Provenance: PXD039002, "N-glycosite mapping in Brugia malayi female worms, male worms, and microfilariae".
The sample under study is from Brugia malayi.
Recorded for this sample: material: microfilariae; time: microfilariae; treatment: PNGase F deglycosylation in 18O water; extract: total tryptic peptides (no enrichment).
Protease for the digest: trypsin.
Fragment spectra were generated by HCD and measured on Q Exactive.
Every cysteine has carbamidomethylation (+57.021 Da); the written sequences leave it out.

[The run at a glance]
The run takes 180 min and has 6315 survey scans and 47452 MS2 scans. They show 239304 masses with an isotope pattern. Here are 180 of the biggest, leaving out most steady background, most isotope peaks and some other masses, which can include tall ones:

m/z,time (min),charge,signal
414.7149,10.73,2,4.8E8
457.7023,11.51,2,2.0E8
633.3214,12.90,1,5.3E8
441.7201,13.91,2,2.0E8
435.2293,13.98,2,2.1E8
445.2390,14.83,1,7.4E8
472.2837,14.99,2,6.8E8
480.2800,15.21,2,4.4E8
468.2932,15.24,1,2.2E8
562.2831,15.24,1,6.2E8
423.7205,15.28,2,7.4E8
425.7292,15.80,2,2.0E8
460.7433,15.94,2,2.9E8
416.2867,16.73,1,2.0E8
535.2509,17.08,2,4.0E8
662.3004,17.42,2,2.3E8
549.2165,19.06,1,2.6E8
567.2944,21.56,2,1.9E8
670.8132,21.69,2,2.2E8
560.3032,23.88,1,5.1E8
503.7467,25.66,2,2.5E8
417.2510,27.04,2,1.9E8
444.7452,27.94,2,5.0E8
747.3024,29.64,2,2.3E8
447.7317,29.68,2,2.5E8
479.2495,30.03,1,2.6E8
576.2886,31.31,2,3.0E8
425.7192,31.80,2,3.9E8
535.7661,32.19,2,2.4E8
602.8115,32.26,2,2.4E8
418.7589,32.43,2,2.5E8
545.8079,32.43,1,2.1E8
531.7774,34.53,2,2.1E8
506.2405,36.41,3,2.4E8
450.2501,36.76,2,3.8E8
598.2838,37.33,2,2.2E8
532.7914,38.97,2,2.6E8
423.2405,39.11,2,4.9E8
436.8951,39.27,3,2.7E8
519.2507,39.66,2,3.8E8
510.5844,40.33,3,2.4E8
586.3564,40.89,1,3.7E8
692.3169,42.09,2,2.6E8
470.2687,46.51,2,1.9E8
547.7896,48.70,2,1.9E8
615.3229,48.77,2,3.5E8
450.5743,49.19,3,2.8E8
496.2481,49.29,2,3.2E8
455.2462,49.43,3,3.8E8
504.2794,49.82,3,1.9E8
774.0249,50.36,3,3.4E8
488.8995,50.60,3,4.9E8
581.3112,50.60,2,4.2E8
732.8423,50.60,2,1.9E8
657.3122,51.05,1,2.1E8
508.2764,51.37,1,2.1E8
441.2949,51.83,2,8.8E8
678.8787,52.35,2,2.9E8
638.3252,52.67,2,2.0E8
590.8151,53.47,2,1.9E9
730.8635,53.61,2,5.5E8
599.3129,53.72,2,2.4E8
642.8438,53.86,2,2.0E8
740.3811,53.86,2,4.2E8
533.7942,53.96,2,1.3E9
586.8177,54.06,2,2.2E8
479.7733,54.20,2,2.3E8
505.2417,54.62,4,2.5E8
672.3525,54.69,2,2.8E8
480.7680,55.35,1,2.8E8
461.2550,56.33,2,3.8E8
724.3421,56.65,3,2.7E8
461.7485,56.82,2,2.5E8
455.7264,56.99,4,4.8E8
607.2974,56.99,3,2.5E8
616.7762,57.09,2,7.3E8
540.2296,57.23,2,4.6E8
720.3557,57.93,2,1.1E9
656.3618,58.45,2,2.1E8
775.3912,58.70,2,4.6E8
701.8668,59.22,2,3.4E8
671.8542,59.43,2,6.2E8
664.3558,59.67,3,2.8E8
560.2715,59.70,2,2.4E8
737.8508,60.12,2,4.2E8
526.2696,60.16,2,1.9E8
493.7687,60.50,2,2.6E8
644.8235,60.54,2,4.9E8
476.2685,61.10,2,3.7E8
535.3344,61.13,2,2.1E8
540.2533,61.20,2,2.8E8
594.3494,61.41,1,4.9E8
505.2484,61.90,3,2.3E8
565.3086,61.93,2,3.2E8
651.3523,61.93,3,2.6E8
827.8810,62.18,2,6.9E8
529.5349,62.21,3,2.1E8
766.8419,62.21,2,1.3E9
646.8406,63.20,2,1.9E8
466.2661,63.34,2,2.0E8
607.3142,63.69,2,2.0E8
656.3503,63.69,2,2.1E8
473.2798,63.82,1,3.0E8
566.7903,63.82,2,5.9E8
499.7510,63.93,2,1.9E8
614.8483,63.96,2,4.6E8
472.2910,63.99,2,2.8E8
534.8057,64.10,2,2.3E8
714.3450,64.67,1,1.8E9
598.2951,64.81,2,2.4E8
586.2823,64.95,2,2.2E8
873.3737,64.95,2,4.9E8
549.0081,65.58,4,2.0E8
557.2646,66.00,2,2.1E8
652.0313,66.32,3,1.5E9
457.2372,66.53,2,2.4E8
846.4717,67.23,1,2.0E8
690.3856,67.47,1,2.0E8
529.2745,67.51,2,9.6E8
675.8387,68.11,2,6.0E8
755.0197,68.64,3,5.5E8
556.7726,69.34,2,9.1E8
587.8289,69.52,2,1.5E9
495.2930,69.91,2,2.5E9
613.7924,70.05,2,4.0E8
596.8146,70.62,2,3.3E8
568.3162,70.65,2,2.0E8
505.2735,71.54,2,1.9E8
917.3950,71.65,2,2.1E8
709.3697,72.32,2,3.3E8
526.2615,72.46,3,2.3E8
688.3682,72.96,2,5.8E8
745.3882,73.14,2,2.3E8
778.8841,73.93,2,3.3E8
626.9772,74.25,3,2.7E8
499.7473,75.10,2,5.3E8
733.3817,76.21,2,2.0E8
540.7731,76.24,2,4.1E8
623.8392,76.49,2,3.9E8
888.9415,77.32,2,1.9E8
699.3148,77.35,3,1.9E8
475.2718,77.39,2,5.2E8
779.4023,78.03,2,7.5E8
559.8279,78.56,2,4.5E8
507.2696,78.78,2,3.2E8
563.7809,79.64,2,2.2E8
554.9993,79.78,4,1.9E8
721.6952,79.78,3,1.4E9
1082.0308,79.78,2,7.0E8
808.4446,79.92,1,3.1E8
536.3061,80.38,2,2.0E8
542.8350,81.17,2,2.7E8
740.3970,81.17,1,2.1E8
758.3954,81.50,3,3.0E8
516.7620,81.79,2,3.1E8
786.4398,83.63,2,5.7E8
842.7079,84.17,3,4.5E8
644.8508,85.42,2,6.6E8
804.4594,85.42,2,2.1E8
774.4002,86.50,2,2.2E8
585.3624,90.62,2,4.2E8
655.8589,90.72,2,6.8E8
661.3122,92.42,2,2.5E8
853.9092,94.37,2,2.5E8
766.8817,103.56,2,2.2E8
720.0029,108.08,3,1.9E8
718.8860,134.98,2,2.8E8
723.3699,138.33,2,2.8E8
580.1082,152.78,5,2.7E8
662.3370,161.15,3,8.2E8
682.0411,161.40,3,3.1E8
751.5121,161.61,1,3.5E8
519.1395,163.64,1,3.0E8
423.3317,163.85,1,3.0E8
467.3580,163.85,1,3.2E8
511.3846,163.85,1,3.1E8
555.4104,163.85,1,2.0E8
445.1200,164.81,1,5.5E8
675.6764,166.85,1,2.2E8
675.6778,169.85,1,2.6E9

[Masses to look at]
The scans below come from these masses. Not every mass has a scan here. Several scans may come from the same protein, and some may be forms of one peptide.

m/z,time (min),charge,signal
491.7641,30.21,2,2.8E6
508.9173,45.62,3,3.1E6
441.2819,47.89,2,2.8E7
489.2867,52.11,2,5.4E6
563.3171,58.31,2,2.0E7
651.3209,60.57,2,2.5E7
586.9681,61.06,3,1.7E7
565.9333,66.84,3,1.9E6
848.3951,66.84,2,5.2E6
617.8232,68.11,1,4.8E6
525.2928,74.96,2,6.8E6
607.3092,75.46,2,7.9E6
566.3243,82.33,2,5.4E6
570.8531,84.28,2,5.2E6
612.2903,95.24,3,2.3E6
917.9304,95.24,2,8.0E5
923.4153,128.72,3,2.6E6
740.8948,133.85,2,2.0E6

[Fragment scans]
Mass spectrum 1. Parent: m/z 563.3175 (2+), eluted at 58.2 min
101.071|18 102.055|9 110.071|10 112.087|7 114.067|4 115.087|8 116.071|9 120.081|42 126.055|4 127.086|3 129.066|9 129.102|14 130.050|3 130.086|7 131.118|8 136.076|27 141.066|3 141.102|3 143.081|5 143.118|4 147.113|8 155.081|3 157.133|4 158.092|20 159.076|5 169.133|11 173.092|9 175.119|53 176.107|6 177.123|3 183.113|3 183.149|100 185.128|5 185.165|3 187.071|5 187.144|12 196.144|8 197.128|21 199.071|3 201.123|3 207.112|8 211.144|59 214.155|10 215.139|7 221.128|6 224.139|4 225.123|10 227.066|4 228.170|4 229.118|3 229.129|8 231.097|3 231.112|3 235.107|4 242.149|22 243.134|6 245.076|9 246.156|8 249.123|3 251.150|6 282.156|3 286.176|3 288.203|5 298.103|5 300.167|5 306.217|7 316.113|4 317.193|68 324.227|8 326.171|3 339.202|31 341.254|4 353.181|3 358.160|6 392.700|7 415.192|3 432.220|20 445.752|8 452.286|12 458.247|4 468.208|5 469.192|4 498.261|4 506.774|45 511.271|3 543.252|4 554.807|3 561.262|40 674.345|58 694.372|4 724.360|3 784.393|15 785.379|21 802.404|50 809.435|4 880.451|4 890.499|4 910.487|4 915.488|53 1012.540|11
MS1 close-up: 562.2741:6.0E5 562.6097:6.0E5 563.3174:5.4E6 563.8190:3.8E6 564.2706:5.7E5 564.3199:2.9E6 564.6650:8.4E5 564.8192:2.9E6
Ion assignments: y1 = 175.119 | y2 = 246.156 | y3 = 317.193 | y4 = 432.220 | y5 = 561.262 | y6 = 674.345 | y7 = 802.404 | y8 = 915.488 | y8²⁺ = 458.247 | y9 = 1012.540 | y9²⁺ = 506.774 | b2 = 211.144 | b3 = 324.227 | b4 = 452.286 | b7 = 809.435 | y1-NH3 = 158.092 | y2-NH3 = 229.129 | y3-NH3 = 300.167 | y4-NH3 = 415.192 | y5-H2O = 543.252 | y7-H2O = 784.393 | y7-NH3 = 785.379 | y7-H2O²⁺ = 392.700 | y9-NH3²⁺ = 498.261 | b3-H2O = 306.217 | a2 = 183.149 | precursor-NH3²⁺ = 554.807 | int. AA-CO = 115.087 | int. AA = 143.081 | int. DA-CO = 159.076 | int. DA = 187.071 | int. LQ-CO = 214.155 | int. IE-CO = 215.139 | int. IE-H2O = 225.123 | int. ED-H2O = 227.066 | int. LQ = 242.149 | int. IE = 243.134 | int. ED = 245.076 | int. EDA-H2O = 298.103 | int. EDA = 316.113 | int. PLQ = 339.202 | int. IED = 358.160 | immonium Q = 101.071 | immonium E = 102.055 | immonium R-NH3 = 112.087
Possible identities:
#1 LPLQIEDAAR 99%

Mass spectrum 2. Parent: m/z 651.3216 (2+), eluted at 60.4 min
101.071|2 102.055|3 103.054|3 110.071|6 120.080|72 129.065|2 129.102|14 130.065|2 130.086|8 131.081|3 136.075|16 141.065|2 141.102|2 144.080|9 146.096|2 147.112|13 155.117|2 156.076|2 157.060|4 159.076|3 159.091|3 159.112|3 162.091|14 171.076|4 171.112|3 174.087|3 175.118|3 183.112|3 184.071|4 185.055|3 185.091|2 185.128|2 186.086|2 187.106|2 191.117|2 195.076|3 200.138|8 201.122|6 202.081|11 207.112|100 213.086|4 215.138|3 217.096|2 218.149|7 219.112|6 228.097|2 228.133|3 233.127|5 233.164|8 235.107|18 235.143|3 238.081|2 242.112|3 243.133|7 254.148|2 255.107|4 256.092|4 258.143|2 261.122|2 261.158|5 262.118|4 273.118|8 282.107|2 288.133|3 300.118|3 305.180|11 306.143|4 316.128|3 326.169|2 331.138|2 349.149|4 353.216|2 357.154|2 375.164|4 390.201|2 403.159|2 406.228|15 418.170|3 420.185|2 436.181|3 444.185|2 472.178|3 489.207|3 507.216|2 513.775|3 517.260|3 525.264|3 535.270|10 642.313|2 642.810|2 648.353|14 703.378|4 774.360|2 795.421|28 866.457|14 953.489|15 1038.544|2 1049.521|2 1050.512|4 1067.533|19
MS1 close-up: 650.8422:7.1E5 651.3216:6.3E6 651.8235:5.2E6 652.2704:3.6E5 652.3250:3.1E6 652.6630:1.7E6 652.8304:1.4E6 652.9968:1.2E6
Ion assignments: y1 = 147.112 | y2 = 218.149 | y3 = 305.180 | y4 = 406.228 | y5 = 535.270 | y6 = 648.353 | y7 = 795.421 | y8 = 866.457 | y9 = 953.489 | y10 = 1067.533 | b2 = 235.107 | b3 = 349.149 | b4 = 436.181 | b5 = 507.216 | y1-H2O = 129.102 | y1-NH3 = 130.086 | y2-H2O = 200.138 | y2-NH3 = 201.122 | y5-H2O = 517.260 | y10-H2O = 1049.521 | y10-NH3 = 1050.512 | y10-H2O²⁺ = 525.264 | b2-H2O = 217.096 | b3-H2O = 331.138 | b4-H2O = 418.170 | b5-H2O = 489.207 | a2 = 207.112 | precursor-H2O²⁺ = 642.313 | precursor-NH3²⁺ = 642.810 | int. SA-CO = 131.081 | int. SA-H2O = 141.065 | int. SA = 159.076 | int. NS-CO = 174.087 | int. NS-H2O = 184.071 | int. AF-CO = 191.117 | int. NS = 202.081 | int. LE-CO = 215.138 | int. AF = 219.112 | int. FL-CO = 233.164 | int. LE = 243.133 | int. NSA-H2O = 255.107 | int. FL = 261.158 | int. FN = 262.118 | int. NSA = 273.118 | int. SAF-H2O = 288.133 | int. SAF = 306.143 | int. FLE = 390.201 | int. FNSA = 420.185 | immonium E = 102.055 | immonium F = 120.080
Possible identities:
#1 SFNSAFLETSAK 99%

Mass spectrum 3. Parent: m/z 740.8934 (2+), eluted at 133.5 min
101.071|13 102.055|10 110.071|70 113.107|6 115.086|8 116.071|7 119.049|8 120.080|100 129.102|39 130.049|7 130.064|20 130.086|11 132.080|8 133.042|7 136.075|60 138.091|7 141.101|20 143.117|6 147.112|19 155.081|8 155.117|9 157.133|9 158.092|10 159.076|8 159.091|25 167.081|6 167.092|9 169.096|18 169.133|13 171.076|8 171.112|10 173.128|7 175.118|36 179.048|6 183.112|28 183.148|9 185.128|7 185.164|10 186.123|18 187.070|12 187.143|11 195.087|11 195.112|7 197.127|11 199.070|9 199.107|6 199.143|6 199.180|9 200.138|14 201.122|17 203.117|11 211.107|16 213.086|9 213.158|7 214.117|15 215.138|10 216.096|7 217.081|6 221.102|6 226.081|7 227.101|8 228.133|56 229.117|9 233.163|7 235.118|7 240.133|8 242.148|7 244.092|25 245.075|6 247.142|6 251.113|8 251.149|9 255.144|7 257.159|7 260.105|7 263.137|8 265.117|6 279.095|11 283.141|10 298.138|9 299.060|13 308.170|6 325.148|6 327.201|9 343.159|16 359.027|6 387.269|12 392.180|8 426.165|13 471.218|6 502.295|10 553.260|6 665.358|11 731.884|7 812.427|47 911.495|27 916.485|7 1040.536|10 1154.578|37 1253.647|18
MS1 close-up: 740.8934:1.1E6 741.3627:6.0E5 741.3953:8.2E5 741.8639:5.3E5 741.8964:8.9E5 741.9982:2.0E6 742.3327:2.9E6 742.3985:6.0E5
Ion assignments: y1 = 175.118 | y3 = 387.269 | y4 = 502.295 | y5 = 665.358 | y6 = 812.427 | y7 = 911.495 | y8 = 1040.536 | y9 = 1154.578 | y10 = 1253.647 | b2 = 228.133 | b3 = 327.201 | y1-NH3 = 158.092 | y2-NH3 = 257.159 | b2-NH3 = 211.107 | b5-NH3 = 553.260 | a2 = 200.138 | precursor-H2O²⁺ = 731.884 | int. VNE-H2O = 325.148 | int. VNE = 343.159 | int. YDL = 392.180 | int. FYD = 426.165 | immonium E = 102.055 | immonium F = 120.080 | immonium Y = 136.075
Possible identities:
#1 INVNEVFYDLVR 99%

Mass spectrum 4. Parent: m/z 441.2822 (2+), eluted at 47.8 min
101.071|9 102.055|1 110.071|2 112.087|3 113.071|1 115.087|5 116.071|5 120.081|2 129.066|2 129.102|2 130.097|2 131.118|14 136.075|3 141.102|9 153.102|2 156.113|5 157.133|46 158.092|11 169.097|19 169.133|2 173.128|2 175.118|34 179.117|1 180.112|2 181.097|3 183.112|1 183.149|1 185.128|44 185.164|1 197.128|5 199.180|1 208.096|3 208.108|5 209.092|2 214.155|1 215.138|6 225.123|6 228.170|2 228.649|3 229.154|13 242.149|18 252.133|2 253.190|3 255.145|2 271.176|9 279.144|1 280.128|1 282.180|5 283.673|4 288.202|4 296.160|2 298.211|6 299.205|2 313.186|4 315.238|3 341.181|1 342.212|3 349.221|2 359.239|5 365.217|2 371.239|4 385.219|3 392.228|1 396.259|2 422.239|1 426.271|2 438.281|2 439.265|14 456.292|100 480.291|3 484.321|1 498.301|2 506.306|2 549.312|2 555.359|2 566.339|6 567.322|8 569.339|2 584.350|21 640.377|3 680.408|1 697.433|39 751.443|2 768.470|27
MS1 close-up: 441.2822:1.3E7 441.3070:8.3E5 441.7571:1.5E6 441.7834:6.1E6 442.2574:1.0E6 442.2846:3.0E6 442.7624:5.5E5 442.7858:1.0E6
Ion assignments: no ion series assigned
Possible identities: no reliable match

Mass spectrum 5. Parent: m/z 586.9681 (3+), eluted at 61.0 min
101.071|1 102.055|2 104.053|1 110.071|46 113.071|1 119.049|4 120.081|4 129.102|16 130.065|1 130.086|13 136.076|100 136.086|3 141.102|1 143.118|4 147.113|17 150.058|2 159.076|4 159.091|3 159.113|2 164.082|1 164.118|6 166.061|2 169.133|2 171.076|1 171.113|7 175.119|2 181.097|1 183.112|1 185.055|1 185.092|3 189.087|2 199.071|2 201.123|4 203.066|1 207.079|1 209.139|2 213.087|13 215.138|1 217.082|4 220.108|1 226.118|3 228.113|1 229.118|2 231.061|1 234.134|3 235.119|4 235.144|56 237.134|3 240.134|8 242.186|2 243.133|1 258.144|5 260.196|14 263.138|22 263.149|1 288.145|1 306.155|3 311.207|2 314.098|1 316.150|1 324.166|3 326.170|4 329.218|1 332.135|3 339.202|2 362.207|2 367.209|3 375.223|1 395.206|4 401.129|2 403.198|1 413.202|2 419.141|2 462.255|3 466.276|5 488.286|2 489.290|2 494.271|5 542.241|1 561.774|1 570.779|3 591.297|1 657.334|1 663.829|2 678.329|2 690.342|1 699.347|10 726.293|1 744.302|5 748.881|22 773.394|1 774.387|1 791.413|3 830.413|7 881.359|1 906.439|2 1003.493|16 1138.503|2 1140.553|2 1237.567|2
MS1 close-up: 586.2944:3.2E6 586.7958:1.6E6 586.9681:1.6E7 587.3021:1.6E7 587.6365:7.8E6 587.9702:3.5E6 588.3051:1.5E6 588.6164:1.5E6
Ion assignments: y1 = 147.113 | y2 = 260.196 | y3 = 375.223 | y4 = 462.255 | y5 = 591.297 | y6 = 678.329 | y7 = 791.413 | y8 = 906.439 | y9 = 1003.493 | y10 = 1140.553 | y10²⁺ = 570.779 | y12²⁺ = 663.829 | y13²⁺ = 699.347 | y14²⁺ = 748.881 | y15²⁺ = 830.413 | b2 = 263.138 | b3 = 362.207 | y1-H2O = 129.102 | y1-NH3 = 130.086 | y2-H2O = 242.186 | y7-NH3 = 774.387 | y10-H2O²⁺ = 561.774 | y13-H2O²⁺ = 690.342 | a2 = 235.144 | int. VA-CO = 143.118 | int. AS = 159.076 | int. VA = 171.113 | int. LS-H2O = 183.112 | int. SD-H2O = 185.055 | int. PD-CO = 185.092 | int. SE-CO = 189.087 | int. SE-H2O = 199.071 | int. LS = 201.123 | int. SD = 203.066 | int. VH-CO = 209.139 | int. PD = 213.087 | int. SE = 217.082 | int. DL = 229.118 | int. HP = 235.119 | int. VH = 237.134 | int. VAS-H2O = 240.134 | int. VAS = 258.144 | int. SVH-H2O = 306.155 | int. DLS = 316.150 | int. SVH = 324.166 | int. PDL = 326.170 | int. ASVH = 395.206 | int. PDLS = 413.202 | int. SESD = 419.141 | int. PDLSE = 542.241 | immonium E = 102.055 | immonium H = 110.071 | immonium Y = 136.076
Possible identities:
#1 VYVASVHPDLSESDLK 99%

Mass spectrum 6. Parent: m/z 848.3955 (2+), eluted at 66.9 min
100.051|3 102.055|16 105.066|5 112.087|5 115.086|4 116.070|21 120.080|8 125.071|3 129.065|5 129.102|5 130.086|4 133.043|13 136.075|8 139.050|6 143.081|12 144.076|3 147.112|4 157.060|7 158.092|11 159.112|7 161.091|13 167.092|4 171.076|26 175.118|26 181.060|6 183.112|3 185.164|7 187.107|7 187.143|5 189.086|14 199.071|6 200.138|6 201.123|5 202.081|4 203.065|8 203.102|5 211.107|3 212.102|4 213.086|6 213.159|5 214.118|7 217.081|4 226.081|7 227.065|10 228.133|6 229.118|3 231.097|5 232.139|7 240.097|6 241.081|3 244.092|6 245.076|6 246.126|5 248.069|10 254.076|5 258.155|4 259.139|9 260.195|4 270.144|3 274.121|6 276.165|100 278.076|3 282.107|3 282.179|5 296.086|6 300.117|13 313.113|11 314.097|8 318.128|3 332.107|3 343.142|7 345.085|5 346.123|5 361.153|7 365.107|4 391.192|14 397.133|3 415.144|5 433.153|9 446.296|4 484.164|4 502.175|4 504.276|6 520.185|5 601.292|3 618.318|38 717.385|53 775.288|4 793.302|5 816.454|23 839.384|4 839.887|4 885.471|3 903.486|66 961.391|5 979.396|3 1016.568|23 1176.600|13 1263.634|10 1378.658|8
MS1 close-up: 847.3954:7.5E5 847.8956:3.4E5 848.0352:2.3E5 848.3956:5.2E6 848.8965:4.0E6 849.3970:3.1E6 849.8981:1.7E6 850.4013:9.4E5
Ion assignments: y1 = 175.118 | y2 = 276.165 | y3 = 391.192 | y4 = 504.276 | y5 = 618.318 | y6 = 717.385 | y7 = 816.454 | y8 = 903.486 | y9 = 1016.568 | y10 = 1176.600 | y11 = 1263.634 | y12 = 1378.658 | b2 = 189.086 | b3 = 318.128 | b4 = 433.153 | b5 = 520.185 | b7 = 793.302 | b9 = 979.396 | y1-NH3 = 158.092 | y2-H2O = 258.155 | y2-NH3 = 259.139 | y5-NH3 = 601.292 | y8-H2O = 885.471 | b2-H2O = 171.076 | b3-H2O = 300.117 | b4-H2O = 415.144 | b5-H2O = 502.175 | b7-H2O = 775.288 | b9-H2O = 961.391 | a2 = 161.091 | precursor-H2O²⁺ = 839.384 | precursor-NH3²⁺ = 839.887 | int. SV-CO = 159.112 | int. LS-H2O = 183.112 | int. SV = 187.107 | int. DT-H2O = 199.071 | int. NL-CO = 200.138 | int. LS = 201.123 | int. DS = 203.065 | int. TE-CO = 203.102 | int. TE-H2O = 213.086 | int. VN = 214.118 | int. DT = 217.081 | int. ED-H2O = 227.065 | int. NL = 228.133 | int. LD = 229.118 | int. TE = 231.097 | int. ED = 245.076 | int. CL-CO = 246.126 | int. SC = 248.069 | int. CL = 274.121 | int. EDS-H2O = 314.097 | int. EDS = 332.107 | int. SCL-H2O = 343.142 | int. TED = 346.123 | int. SCL = 361.153 | immonium E = 102.055 | immonium R-NH3 = 112.087 | immonium C(cam) = 133.043
Possible identities:
#1 STEDSCLSVVNLDTR 99%

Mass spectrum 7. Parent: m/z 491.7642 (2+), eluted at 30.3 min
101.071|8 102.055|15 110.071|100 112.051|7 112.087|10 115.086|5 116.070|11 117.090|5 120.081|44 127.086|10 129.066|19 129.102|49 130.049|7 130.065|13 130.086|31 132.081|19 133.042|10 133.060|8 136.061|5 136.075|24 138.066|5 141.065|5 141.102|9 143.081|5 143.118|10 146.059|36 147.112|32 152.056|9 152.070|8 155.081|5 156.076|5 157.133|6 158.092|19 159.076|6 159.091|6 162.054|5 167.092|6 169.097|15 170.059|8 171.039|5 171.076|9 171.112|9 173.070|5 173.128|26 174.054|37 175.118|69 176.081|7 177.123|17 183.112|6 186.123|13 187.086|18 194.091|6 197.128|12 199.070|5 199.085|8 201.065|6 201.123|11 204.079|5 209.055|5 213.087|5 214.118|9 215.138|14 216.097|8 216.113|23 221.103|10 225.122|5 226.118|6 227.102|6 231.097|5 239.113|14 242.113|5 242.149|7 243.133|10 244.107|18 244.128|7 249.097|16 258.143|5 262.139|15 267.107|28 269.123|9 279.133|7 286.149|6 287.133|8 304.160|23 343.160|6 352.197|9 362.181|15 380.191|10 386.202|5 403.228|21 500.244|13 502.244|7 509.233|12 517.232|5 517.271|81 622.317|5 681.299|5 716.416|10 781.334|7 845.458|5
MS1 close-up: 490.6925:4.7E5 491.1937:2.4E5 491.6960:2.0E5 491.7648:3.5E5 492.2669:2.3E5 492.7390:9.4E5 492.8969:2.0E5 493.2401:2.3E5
Ion assignments: y1 = 147.112 | y2 = 262.139 | y6 = 716.416 | y7 = 845.458 | b2 = 267.107 | b3 = 380.191 | b4 = 509.233 | b5 = 622.317 | y1-H2O = 129.102 | y1-NH3 = 130.086 | y2-H2O = 244.128 | b2-H2O = 249.097 | b3-H2O = 362.181 | a2 = 239.113 | a3 = 352.197 | immonium E = 102.055 | immonium H = 110.071
Possible identities:
#1 HEIEIVDK 99%

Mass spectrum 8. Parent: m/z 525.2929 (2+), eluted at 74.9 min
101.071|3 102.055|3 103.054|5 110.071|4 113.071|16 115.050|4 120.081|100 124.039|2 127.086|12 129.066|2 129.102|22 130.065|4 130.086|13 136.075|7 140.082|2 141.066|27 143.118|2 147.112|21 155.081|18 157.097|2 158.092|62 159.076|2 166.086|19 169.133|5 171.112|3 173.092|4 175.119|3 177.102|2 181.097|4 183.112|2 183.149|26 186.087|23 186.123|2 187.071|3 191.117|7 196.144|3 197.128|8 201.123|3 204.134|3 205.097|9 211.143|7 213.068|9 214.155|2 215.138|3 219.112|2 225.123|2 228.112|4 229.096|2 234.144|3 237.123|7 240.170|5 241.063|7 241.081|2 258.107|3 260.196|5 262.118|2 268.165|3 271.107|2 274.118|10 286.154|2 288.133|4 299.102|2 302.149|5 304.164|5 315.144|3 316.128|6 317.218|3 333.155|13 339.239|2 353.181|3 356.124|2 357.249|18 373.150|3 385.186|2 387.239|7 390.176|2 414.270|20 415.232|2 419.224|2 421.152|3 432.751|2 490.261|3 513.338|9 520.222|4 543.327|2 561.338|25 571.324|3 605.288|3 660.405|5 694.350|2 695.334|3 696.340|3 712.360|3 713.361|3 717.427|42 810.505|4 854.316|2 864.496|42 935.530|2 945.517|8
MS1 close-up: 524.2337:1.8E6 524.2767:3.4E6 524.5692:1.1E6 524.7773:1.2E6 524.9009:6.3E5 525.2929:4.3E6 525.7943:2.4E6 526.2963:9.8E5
Ion assignments: y1 = 147.112 | y2 = 260.196 | y3 = 357.249 | y4 = 414.270 | y5 = 561.338 | y6 = 660.405 | y7 = 717.427 | y8 = 864.496 | y8²⁺ = 432.751 | y9 = 935.530 | b2 = 186.087 | b3 = 333.155 | b4 = 390.176 | y1-H2O = 129.102 | y1-NH3 = 130.086 | y3-H2O = 339.239 | b3-H2O = 315.144 | b3-NH3 = 316.128 | b4-NH3 = 373.150 | a2 = 158.092 | int. GP-CO = 127.086 | int. GP = 155.081 | int. GV = 157.097 | int. FG-CO = 177.102 | int. PI-CO = 183.149 | int. AF-CO = 191.117 | int. FG = 205.097 | int. PI = 211.143 | int. AF = 219.112 | int. GPI = 268.165 | int. FGP = 302.149 | int. FGV = 304.164 | int. FGPI = 415.232 | immonium F = 120.081
Possible identities:
#1 NAFGVFGPIK 99%

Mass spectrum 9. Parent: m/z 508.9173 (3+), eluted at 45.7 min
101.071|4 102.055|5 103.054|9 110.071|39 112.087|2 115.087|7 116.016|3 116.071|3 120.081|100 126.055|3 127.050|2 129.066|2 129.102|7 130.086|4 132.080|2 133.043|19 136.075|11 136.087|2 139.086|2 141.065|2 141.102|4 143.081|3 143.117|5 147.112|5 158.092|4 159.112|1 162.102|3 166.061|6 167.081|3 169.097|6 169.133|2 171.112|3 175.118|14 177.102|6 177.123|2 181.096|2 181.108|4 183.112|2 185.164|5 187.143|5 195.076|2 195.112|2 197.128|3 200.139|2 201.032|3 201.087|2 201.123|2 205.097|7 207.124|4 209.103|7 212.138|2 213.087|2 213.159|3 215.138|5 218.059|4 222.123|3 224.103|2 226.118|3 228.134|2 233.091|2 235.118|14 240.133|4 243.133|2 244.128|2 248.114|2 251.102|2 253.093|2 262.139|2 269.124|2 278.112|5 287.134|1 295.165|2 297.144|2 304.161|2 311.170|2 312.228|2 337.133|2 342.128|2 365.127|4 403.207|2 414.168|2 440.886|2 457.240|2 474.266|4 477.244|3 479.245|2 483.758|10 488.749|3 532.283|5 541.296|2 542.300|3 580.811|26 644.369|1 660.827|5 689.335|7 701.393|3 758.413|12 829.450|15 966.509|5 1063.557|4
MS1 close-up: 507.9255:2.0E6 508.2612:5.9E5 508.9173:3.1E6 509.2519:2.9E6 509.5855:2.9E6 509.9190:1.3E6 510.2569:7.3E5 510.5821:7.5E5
Ion assignments: y1 = 175.118 | y2 = 304.161 | y4 = 474.266 | y6 = 644.369 | y7 = 701.393 | y8 = 758.413 | y9 = 829.450 | y10 = 966.509 | y10²⁺ = 483.758 | y11 = 1063.557 | y11²⁺ = 532.283 | y12²⁺ = 580.811 | y13²⁺ = 660.827 | y13³⁺ = 440.886 | y14²⁺ = 689.335 | b2 = 205.097 | b3 = 365.127 | y1-NH3 = 158.092 | y2-NH3 = 287.134 | y4-NH3 = 457.240 | a2 = 177.102 | a3 = 337.133 | int. AG-CO = 101.071 | int. AG = 129.066 | int. GI-CO = 143.117 | int. GI = 171.112 | int. HA-CO = 181.108 | int. PP = 195.112 | int. PH-CO = 207.124 | int. HA = 209.103 | int. LE-CO = 215.138 | int. GC = 218.059 | int. GGI = 228.134 | int. PH = 235.118 | int. LE = 243.133 | int. PPHA = 403.207 | immonium E = 102.055 | immonium H = 110.071 | immonium R-NH3 = 112.087 | immonium F = 120.081 | immonium C(cam) = 133.043
Possible identities:
#1 FGCPPHAGGGIGLER 99%

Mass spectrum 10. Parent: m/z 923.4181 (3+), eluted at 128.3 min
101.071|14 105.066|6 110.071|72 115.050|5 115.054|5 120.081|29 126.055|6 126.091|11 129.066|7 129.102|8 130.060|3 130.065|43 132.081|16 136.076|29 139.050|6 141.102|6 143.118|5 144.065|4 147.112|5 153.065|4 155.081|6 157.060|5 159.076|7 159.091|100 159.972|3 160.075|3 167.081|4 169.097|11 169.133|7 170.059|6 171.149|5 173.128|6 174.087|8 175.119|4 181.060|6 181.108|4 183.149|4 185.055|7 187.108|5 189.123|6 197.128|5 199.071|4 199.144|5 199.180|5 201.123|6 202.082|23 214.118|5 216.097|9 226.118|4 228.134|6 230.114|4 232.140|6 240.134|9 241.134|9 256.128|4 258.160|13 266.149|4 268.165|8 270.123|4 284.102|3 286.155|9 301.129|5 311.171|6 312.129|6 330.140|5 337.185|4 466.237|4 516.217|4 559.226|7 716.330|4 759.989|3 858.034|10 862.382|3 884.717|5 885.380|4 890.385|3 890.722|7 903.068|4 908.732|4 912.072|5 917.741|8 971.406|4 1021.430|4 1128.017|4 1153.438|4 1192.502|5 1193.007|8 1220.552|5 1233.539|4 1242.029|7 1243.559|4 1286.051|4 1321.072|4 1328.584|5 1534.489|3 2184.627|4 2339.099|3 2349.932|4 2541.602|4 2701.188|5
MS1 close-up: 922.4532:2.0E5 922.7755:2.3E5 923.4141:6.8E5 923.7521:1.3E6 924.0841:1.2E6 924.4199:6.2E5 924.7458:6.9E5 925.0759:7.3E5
Ion assignments: no ion series assigned
Possible identities: not identified

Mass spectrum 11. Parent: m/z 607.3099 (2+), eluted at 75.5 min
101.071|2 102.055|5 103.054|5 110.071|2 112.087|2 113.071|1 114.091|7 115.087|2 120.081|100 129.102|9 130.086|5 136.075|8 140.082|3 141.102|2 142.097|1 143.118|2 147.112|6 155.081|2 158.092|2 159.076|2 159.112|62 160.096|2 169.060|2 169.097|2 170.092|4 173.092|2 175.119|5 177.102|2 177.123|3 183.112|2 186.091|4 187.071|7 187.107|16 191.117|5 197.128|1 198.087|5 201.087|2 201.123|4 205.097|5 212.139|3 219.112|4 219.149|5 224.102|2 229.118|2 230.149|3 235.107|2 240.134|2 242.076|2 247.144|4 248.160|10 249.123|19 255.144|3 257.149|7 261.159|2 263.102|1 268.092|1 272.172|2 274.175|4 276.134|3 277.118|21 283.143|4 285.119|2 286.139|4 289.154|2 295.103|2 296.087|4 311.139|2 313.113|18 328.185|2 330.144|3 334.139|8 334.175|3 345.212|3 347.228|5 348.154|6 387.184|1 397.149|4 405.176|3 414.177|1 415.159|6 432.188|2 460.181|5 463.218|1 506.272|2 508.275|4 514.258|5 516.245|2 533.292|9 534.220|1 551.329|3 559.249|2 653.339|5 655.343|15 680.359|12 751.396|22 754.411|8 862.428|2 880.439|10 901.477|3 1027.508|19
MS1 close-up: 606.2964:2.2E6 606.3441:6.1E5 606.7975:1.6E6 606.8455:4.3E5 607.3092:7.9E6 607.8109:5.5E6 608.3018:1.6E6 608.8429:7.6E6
Ion assignments: y1 = 147.112 | y2 = 248.160 | y3 = 347.228 | y5 = 533.292 | y6 = 680.359 | y7 = 751.396 | y8 = 880.439 | y9 = 1027.508 | y9²⁺ = 514.258 | b2 = 187.107 | b3 = 334.175 | b4 = 463.218 | y1-H2O = 129.102 | y1-NH3 = 130.086 | y2-H2O = 230.149 | y8-H2O = 862.428 | b2-H2O = 169.097 | b5-H2O = 516.245 | a2 = 159.112 | int. GE-CO = 159.076 | int. GE-H2O = 169.060 | int. EA-CO = 173.092 | int. FG-CO = 177.102 | int. VT-H2O = 183.112 | int. GE = 187.071 | int. AF-CO = 191.117 | int. EA = 201.087 | int. VT = 201.123 | int. FG = 205.097 | int. AF = 219.112 | int. VF-CO = 219.149 | int. EV = 229.118 | int. VF = 247.144 | int. FE-CO = 249.123 | int. AFG = 276.134 | int. FE = 277.118 | int. GEV = 286.139 | int. FEA-H2O = 330.144 | int. FGE = 334.139 | int. FEA = 348.154 | int. GEVT = 387.184 | int. EAFG = 405.176 | immonium E = 102.055 | immonium F = 120.081
Possible identities:
#1 SVFEAFGEVTK 99%

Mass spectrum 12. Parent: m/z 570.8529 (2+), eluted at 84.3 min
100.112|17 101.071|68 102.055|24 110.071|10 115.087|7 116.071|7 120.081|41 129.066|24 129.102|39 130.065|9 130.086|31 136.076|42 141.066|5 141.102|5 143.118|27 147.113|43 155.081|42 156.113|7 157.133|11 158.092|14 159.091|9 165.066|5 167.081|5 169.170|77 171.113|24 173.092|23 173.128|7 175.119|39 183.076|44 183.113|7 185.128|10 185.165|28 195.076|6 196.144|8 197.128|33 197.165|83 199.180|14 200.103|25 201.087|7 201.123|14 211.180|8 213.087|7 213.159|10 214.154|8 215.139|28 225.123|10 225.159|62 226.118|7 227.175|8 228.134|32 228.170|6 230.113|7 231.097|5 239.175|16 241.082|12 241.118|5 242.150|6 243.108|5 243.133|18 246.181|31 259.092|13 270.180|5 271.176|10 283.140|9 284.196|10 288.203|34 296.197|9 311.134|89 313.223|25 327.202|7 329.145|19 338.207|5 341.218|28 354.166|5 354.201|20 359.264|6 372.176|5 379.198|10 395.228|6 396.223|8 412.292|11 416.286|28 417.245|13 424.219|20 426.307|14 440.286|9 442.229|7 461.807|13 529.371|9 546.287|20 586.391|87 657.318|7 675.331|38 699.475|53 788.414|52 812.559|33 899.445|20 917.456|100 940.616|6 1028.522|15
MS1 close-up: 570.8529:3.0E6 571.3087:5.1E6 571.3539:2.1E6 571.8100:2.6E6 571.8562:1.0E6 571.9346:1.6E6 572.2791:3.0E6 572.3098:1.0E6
Ion assignments: y1 = 147.113 | y2 = 246.181 | y3 = 359.264 | y4 = 416.286 | y5 = 529.371 | y6 = 586.391 | y7 = 699.475 | y8 = 812.559 | y9 = 940.616 | b2 = 201.087 | b3 = 329.145 | b4 = 442.229 | y1-H2O = 129.102 | y1-NH3 = 130.086 | y2-H2O = 228.170 | b2-H2O = 183.076 | b3-H2O = 311.134 | b4-H2O = 424.219 | a1 = 102.055 | a2 = 173.092 | int. GLG = 228.134 | int. GLV = 270.180 | int. LLG = 284.196 | int. LGLG = 341.218 | immonium Q = 101.071
Possible identities:
#1 EAQLLGLGLVK 99%

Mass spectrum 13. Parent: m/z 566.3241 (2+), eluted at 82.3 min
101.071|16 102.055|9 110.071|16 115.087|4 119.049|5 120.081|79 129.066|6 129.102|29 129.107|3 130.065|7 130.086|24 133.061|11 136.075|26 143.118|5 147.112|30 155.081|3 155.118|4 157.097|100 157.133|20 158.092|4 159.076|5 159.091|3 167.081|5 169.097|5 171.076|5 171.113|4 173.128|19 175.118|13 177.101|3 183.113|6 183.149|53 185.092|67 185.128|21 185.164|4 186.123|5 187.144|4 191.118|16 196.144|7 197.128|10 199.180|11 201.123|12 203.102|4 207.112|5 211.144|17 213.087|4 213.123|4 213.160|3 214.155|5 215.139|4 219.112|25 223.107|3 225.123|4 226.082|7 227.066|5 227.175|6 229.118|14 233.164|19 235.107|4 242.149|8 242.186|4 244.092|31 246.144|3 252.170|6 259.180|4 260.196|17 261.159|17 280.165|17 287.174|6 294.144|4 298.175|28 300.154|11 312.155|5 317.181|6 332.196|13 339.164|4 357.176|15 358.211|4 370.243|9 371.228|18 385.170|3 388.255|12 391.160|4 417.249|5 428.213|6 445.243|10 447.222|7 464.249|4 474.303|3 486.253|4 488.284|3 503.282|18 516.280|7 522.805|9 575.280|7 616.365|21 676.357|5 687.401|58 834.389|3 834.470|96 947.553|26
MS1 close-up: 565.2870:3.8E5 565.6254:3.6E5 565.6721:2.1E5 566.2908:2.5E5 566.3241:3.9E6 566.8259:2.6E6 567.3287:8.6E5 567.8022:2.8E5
Ion assignments: y1 = 147.112 | y2 = 260.196 | y3 = 388.255 | y4 = 503.282 | y5 = 616.365 | y6 = 687.401 | y7 = 834.470 | y8 = 947.553 | y9²⁺ = 522.805 | b2 = 185.092 | b3 = 298.175 | b4 = 445.243 | b5 = 516.280 | y1-H2O = 129.102 | y1-NH3 = 130.086 | y2-H2O = 242.186 | y3-H2O = 370.243 | y3-NH3 = 371.228 | y4-NH3 = 486.253 | b2-H2O = 167.081 | b3-H2O = 280.165 | a2 = 157.097 | a4 = 417.249 | a5 = 488.284 | int. AL-CO = 157.133 | int. PI-CO = 183.149 | int. AL = 185.128 | int. FA-CO = 191.118 | int. LD-CO = 201.123 | int. PI = 211.144 | int. QL-CO = 214.155 | int. FA = 219.112 | int. LD = 229.118 | int. IF-CO = 233.164 | int. QL = 242.149 | int. DQ = 244.092 | int. IF = 261.159 | int. ALD = 300.154 | int. IFA = 332.196 | int. LDQ = 357.176 | int. PIF = 358.211 | int. ALDQ = 428.213 | int. FALD = 447.222 | immonium Q = 101.071 | immonium F = 120.081
Possible identities:
#1 SPIFALDQLK 99%

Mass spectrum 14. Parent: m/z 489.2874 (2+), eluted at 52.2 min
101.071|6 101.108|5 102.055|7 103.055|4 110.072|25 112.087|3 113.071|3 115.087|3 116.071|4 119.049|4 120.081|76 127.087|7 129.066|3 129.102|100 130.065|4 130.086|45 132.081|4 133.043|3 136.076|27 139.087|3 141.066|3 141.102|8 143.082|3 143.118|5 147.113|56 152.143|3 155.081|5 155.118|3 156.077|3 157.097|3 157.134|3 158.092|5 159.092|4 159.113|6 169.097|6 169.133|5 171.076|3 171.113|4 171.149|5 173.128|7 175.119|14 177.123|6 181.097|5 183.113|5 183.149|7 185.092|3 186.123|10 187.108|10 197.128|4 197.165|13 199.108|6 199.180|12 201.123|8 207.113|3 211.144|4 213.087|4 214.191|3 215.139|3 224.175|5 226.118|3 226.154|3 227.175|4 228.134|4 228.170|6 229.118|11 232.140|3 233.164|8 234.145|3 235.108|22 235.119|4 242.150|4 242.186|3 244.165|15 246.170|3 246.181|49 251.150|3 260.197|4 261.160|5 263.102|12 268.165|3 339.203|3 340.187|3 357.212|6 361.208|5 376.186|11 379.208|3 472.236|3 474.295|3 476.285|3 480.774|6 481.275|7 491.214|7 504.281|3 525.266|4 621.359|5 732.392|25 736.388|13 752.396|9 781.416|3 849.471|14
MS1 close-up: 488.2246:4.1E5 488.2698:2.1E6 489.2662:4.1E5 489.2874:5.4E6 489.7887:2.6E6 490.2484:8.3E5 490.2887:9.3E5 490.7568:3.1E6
Ion assignments: y1 = 147.113 | y2 = 246.181 | y3 = 361.208 | y4 = 474.295 | y5 = 621.359 | y6 = 736.388 | y7 = 849.471 | b2 = 242.186 | b3 = 357.212 | b4 = 504.281 | b6 = 732.392 | y1-H2O = 129.102 | y1-NH3 = 130.086 | y2-H2O = 228.170 | b2-H2O = 224.175 | b3-H2O = 339.203 | b3-NH3 = 340.187 | a1 = 101.108 | a2 = 214.191 | a4 = 476.285 | precursor-NH3²⁺ = 480.774 | int. LDF = 376.186 | int. DFID = 491.214 | immonium F = 120.081 | precursor-NH3²⁺+i = 481.275
Possible identities:
#1 KLDFIDVK 99%

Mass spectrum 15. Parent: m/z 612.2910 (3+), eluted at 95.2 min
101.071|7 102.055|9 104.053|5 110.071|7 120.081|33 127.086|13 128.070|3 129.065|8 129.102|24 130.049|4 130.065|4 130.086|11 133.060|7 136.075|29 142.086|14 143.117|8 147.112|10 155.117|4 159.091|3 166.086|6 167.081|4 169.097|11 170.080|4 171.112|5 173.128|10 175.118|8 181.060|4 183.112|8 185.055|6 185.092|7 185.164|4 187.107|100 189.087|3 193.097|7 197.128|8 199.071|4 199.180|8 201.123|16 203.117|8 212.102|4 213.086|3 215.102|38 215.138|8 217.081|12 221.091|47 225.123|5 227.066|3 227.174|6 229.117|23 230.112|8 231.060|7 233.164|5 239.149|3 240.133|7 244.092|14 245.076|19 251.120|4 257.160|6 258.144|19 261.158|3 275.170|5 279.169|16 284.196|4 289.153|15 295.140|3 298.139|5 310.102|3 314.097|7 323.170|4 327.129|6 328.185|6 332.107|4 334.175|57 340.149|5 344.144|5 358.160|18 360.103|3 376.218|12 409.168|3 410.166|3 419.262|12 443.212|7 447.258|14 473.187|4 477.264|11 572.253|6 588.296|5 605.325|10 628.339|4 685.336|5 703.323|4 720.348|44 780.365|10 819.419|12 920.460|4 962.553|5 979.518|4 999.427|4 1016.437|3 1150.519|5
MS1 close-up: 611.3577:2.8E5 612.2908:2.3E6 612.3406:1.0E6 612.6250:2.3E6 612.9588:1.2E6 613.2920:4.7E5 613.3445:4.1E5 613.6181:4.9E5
Ion assignments: y1 = 147.112 | y2 = 275.170 | y3 = 376.218 | y4 = 477.264 | y5 = 605.325 | y6 = 720.348 | y7 = 819.419 | y8 = 920.460 | y10 = 1150.519 | b2 = 215.102 | b3 = 328.185 | b4 = 443.212 | b5 = 572.253 | b6 = 685.336 | b9 = 1016.437 | y1-H2O = 129.102 | y1-NH3 = 130.086 | y2-H2O = 257.160 | y2-NH3 = 258.144 | y5-NH3 = 588.296 | y6-NH3 = 703.323 | a2 = 187.107 | int. DDT-H2O = 314.097 | int. DDT = 332.107 | int. LDE-H2O = 340.149 | int. IDD = 344.144 | int. LDE = 358.160 | int. DEID = 473.187 | immonium Q = 101.071 | immonium E = 102.055
Possible identities:
#1 DVLDEIDDTVDQTTQK 99%

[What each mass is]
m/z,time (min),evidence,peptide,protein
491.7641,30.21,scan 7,HEIEIVDK,bma-dars-1
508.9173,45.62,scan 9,FGCPPHAGGGIGLER,bma-dars-1
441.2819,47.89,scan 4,unknown,-
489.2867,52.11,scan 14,KLDFIDVK,bma-dars-1
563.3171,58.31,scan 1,LPLQIEDAAR,bma-dars-1
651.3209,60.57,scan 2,SFNSAFLETSAK,bma-rap-1
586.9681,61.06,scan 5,VYVASVHPDLSESDLK,bma-rnp-6
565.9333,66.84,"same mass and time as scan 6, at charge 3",STEDSCLSVVNLDTR,bma-dars-1
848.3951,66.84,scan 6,STEDSCLSVVNLDTR,bma-dars-1
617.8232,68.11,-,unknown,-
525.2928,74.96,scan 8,NAFGVFGPIK,bma-rnp-6
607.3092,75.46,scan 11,SVFEAFGEVTK,bma-rnp-6
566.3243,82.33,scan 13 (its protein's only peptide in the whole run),SPIFALDQLK,"Bm12872, isoform d (A0A1I9G652) (rests on one peptide)"
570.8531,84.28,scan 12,EAQLLGLGLVK,bma-rnp-6
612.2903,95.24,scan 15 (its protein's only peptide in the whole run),DVLDEIDDTVDQTTQK,bma-swsn-6 (rests on one peptide)
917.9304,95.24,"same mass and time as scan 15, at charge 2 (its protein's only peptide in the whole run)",DVLDEIDDTVDQTTQK,bma-swsn-6 (rests on one peptide)
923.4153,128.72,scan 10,unknown,-
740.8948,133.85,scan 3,INVNEVFYDLVR,bma-rap-1

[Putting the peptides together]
- Scans 1, 6, 7, 9 and 14: 5 peptides of Aspartate--tRNA ligase, cytoplasmic (bma-dars-1, A0A0H5SBN9). These scans cover residues 73-80, 183-192, 199-213, 357-364 and 495-509 of its 535 residues.
- Scans 2 and 3: 2 peptides of small monomeric GTPase (bma-rap-1, A0A0K0J5Y2). These scans cover residues 137-148 and 151-162 of its 186 residues.
- Scans 5, 8, 11 and 12: 4 peptides of BMA-RNP-6, isoform d (bma-rnp-6, A0A1P6C8K5). These scans cover residues 66-76, 144-153 and 229-255 of its 771 residues.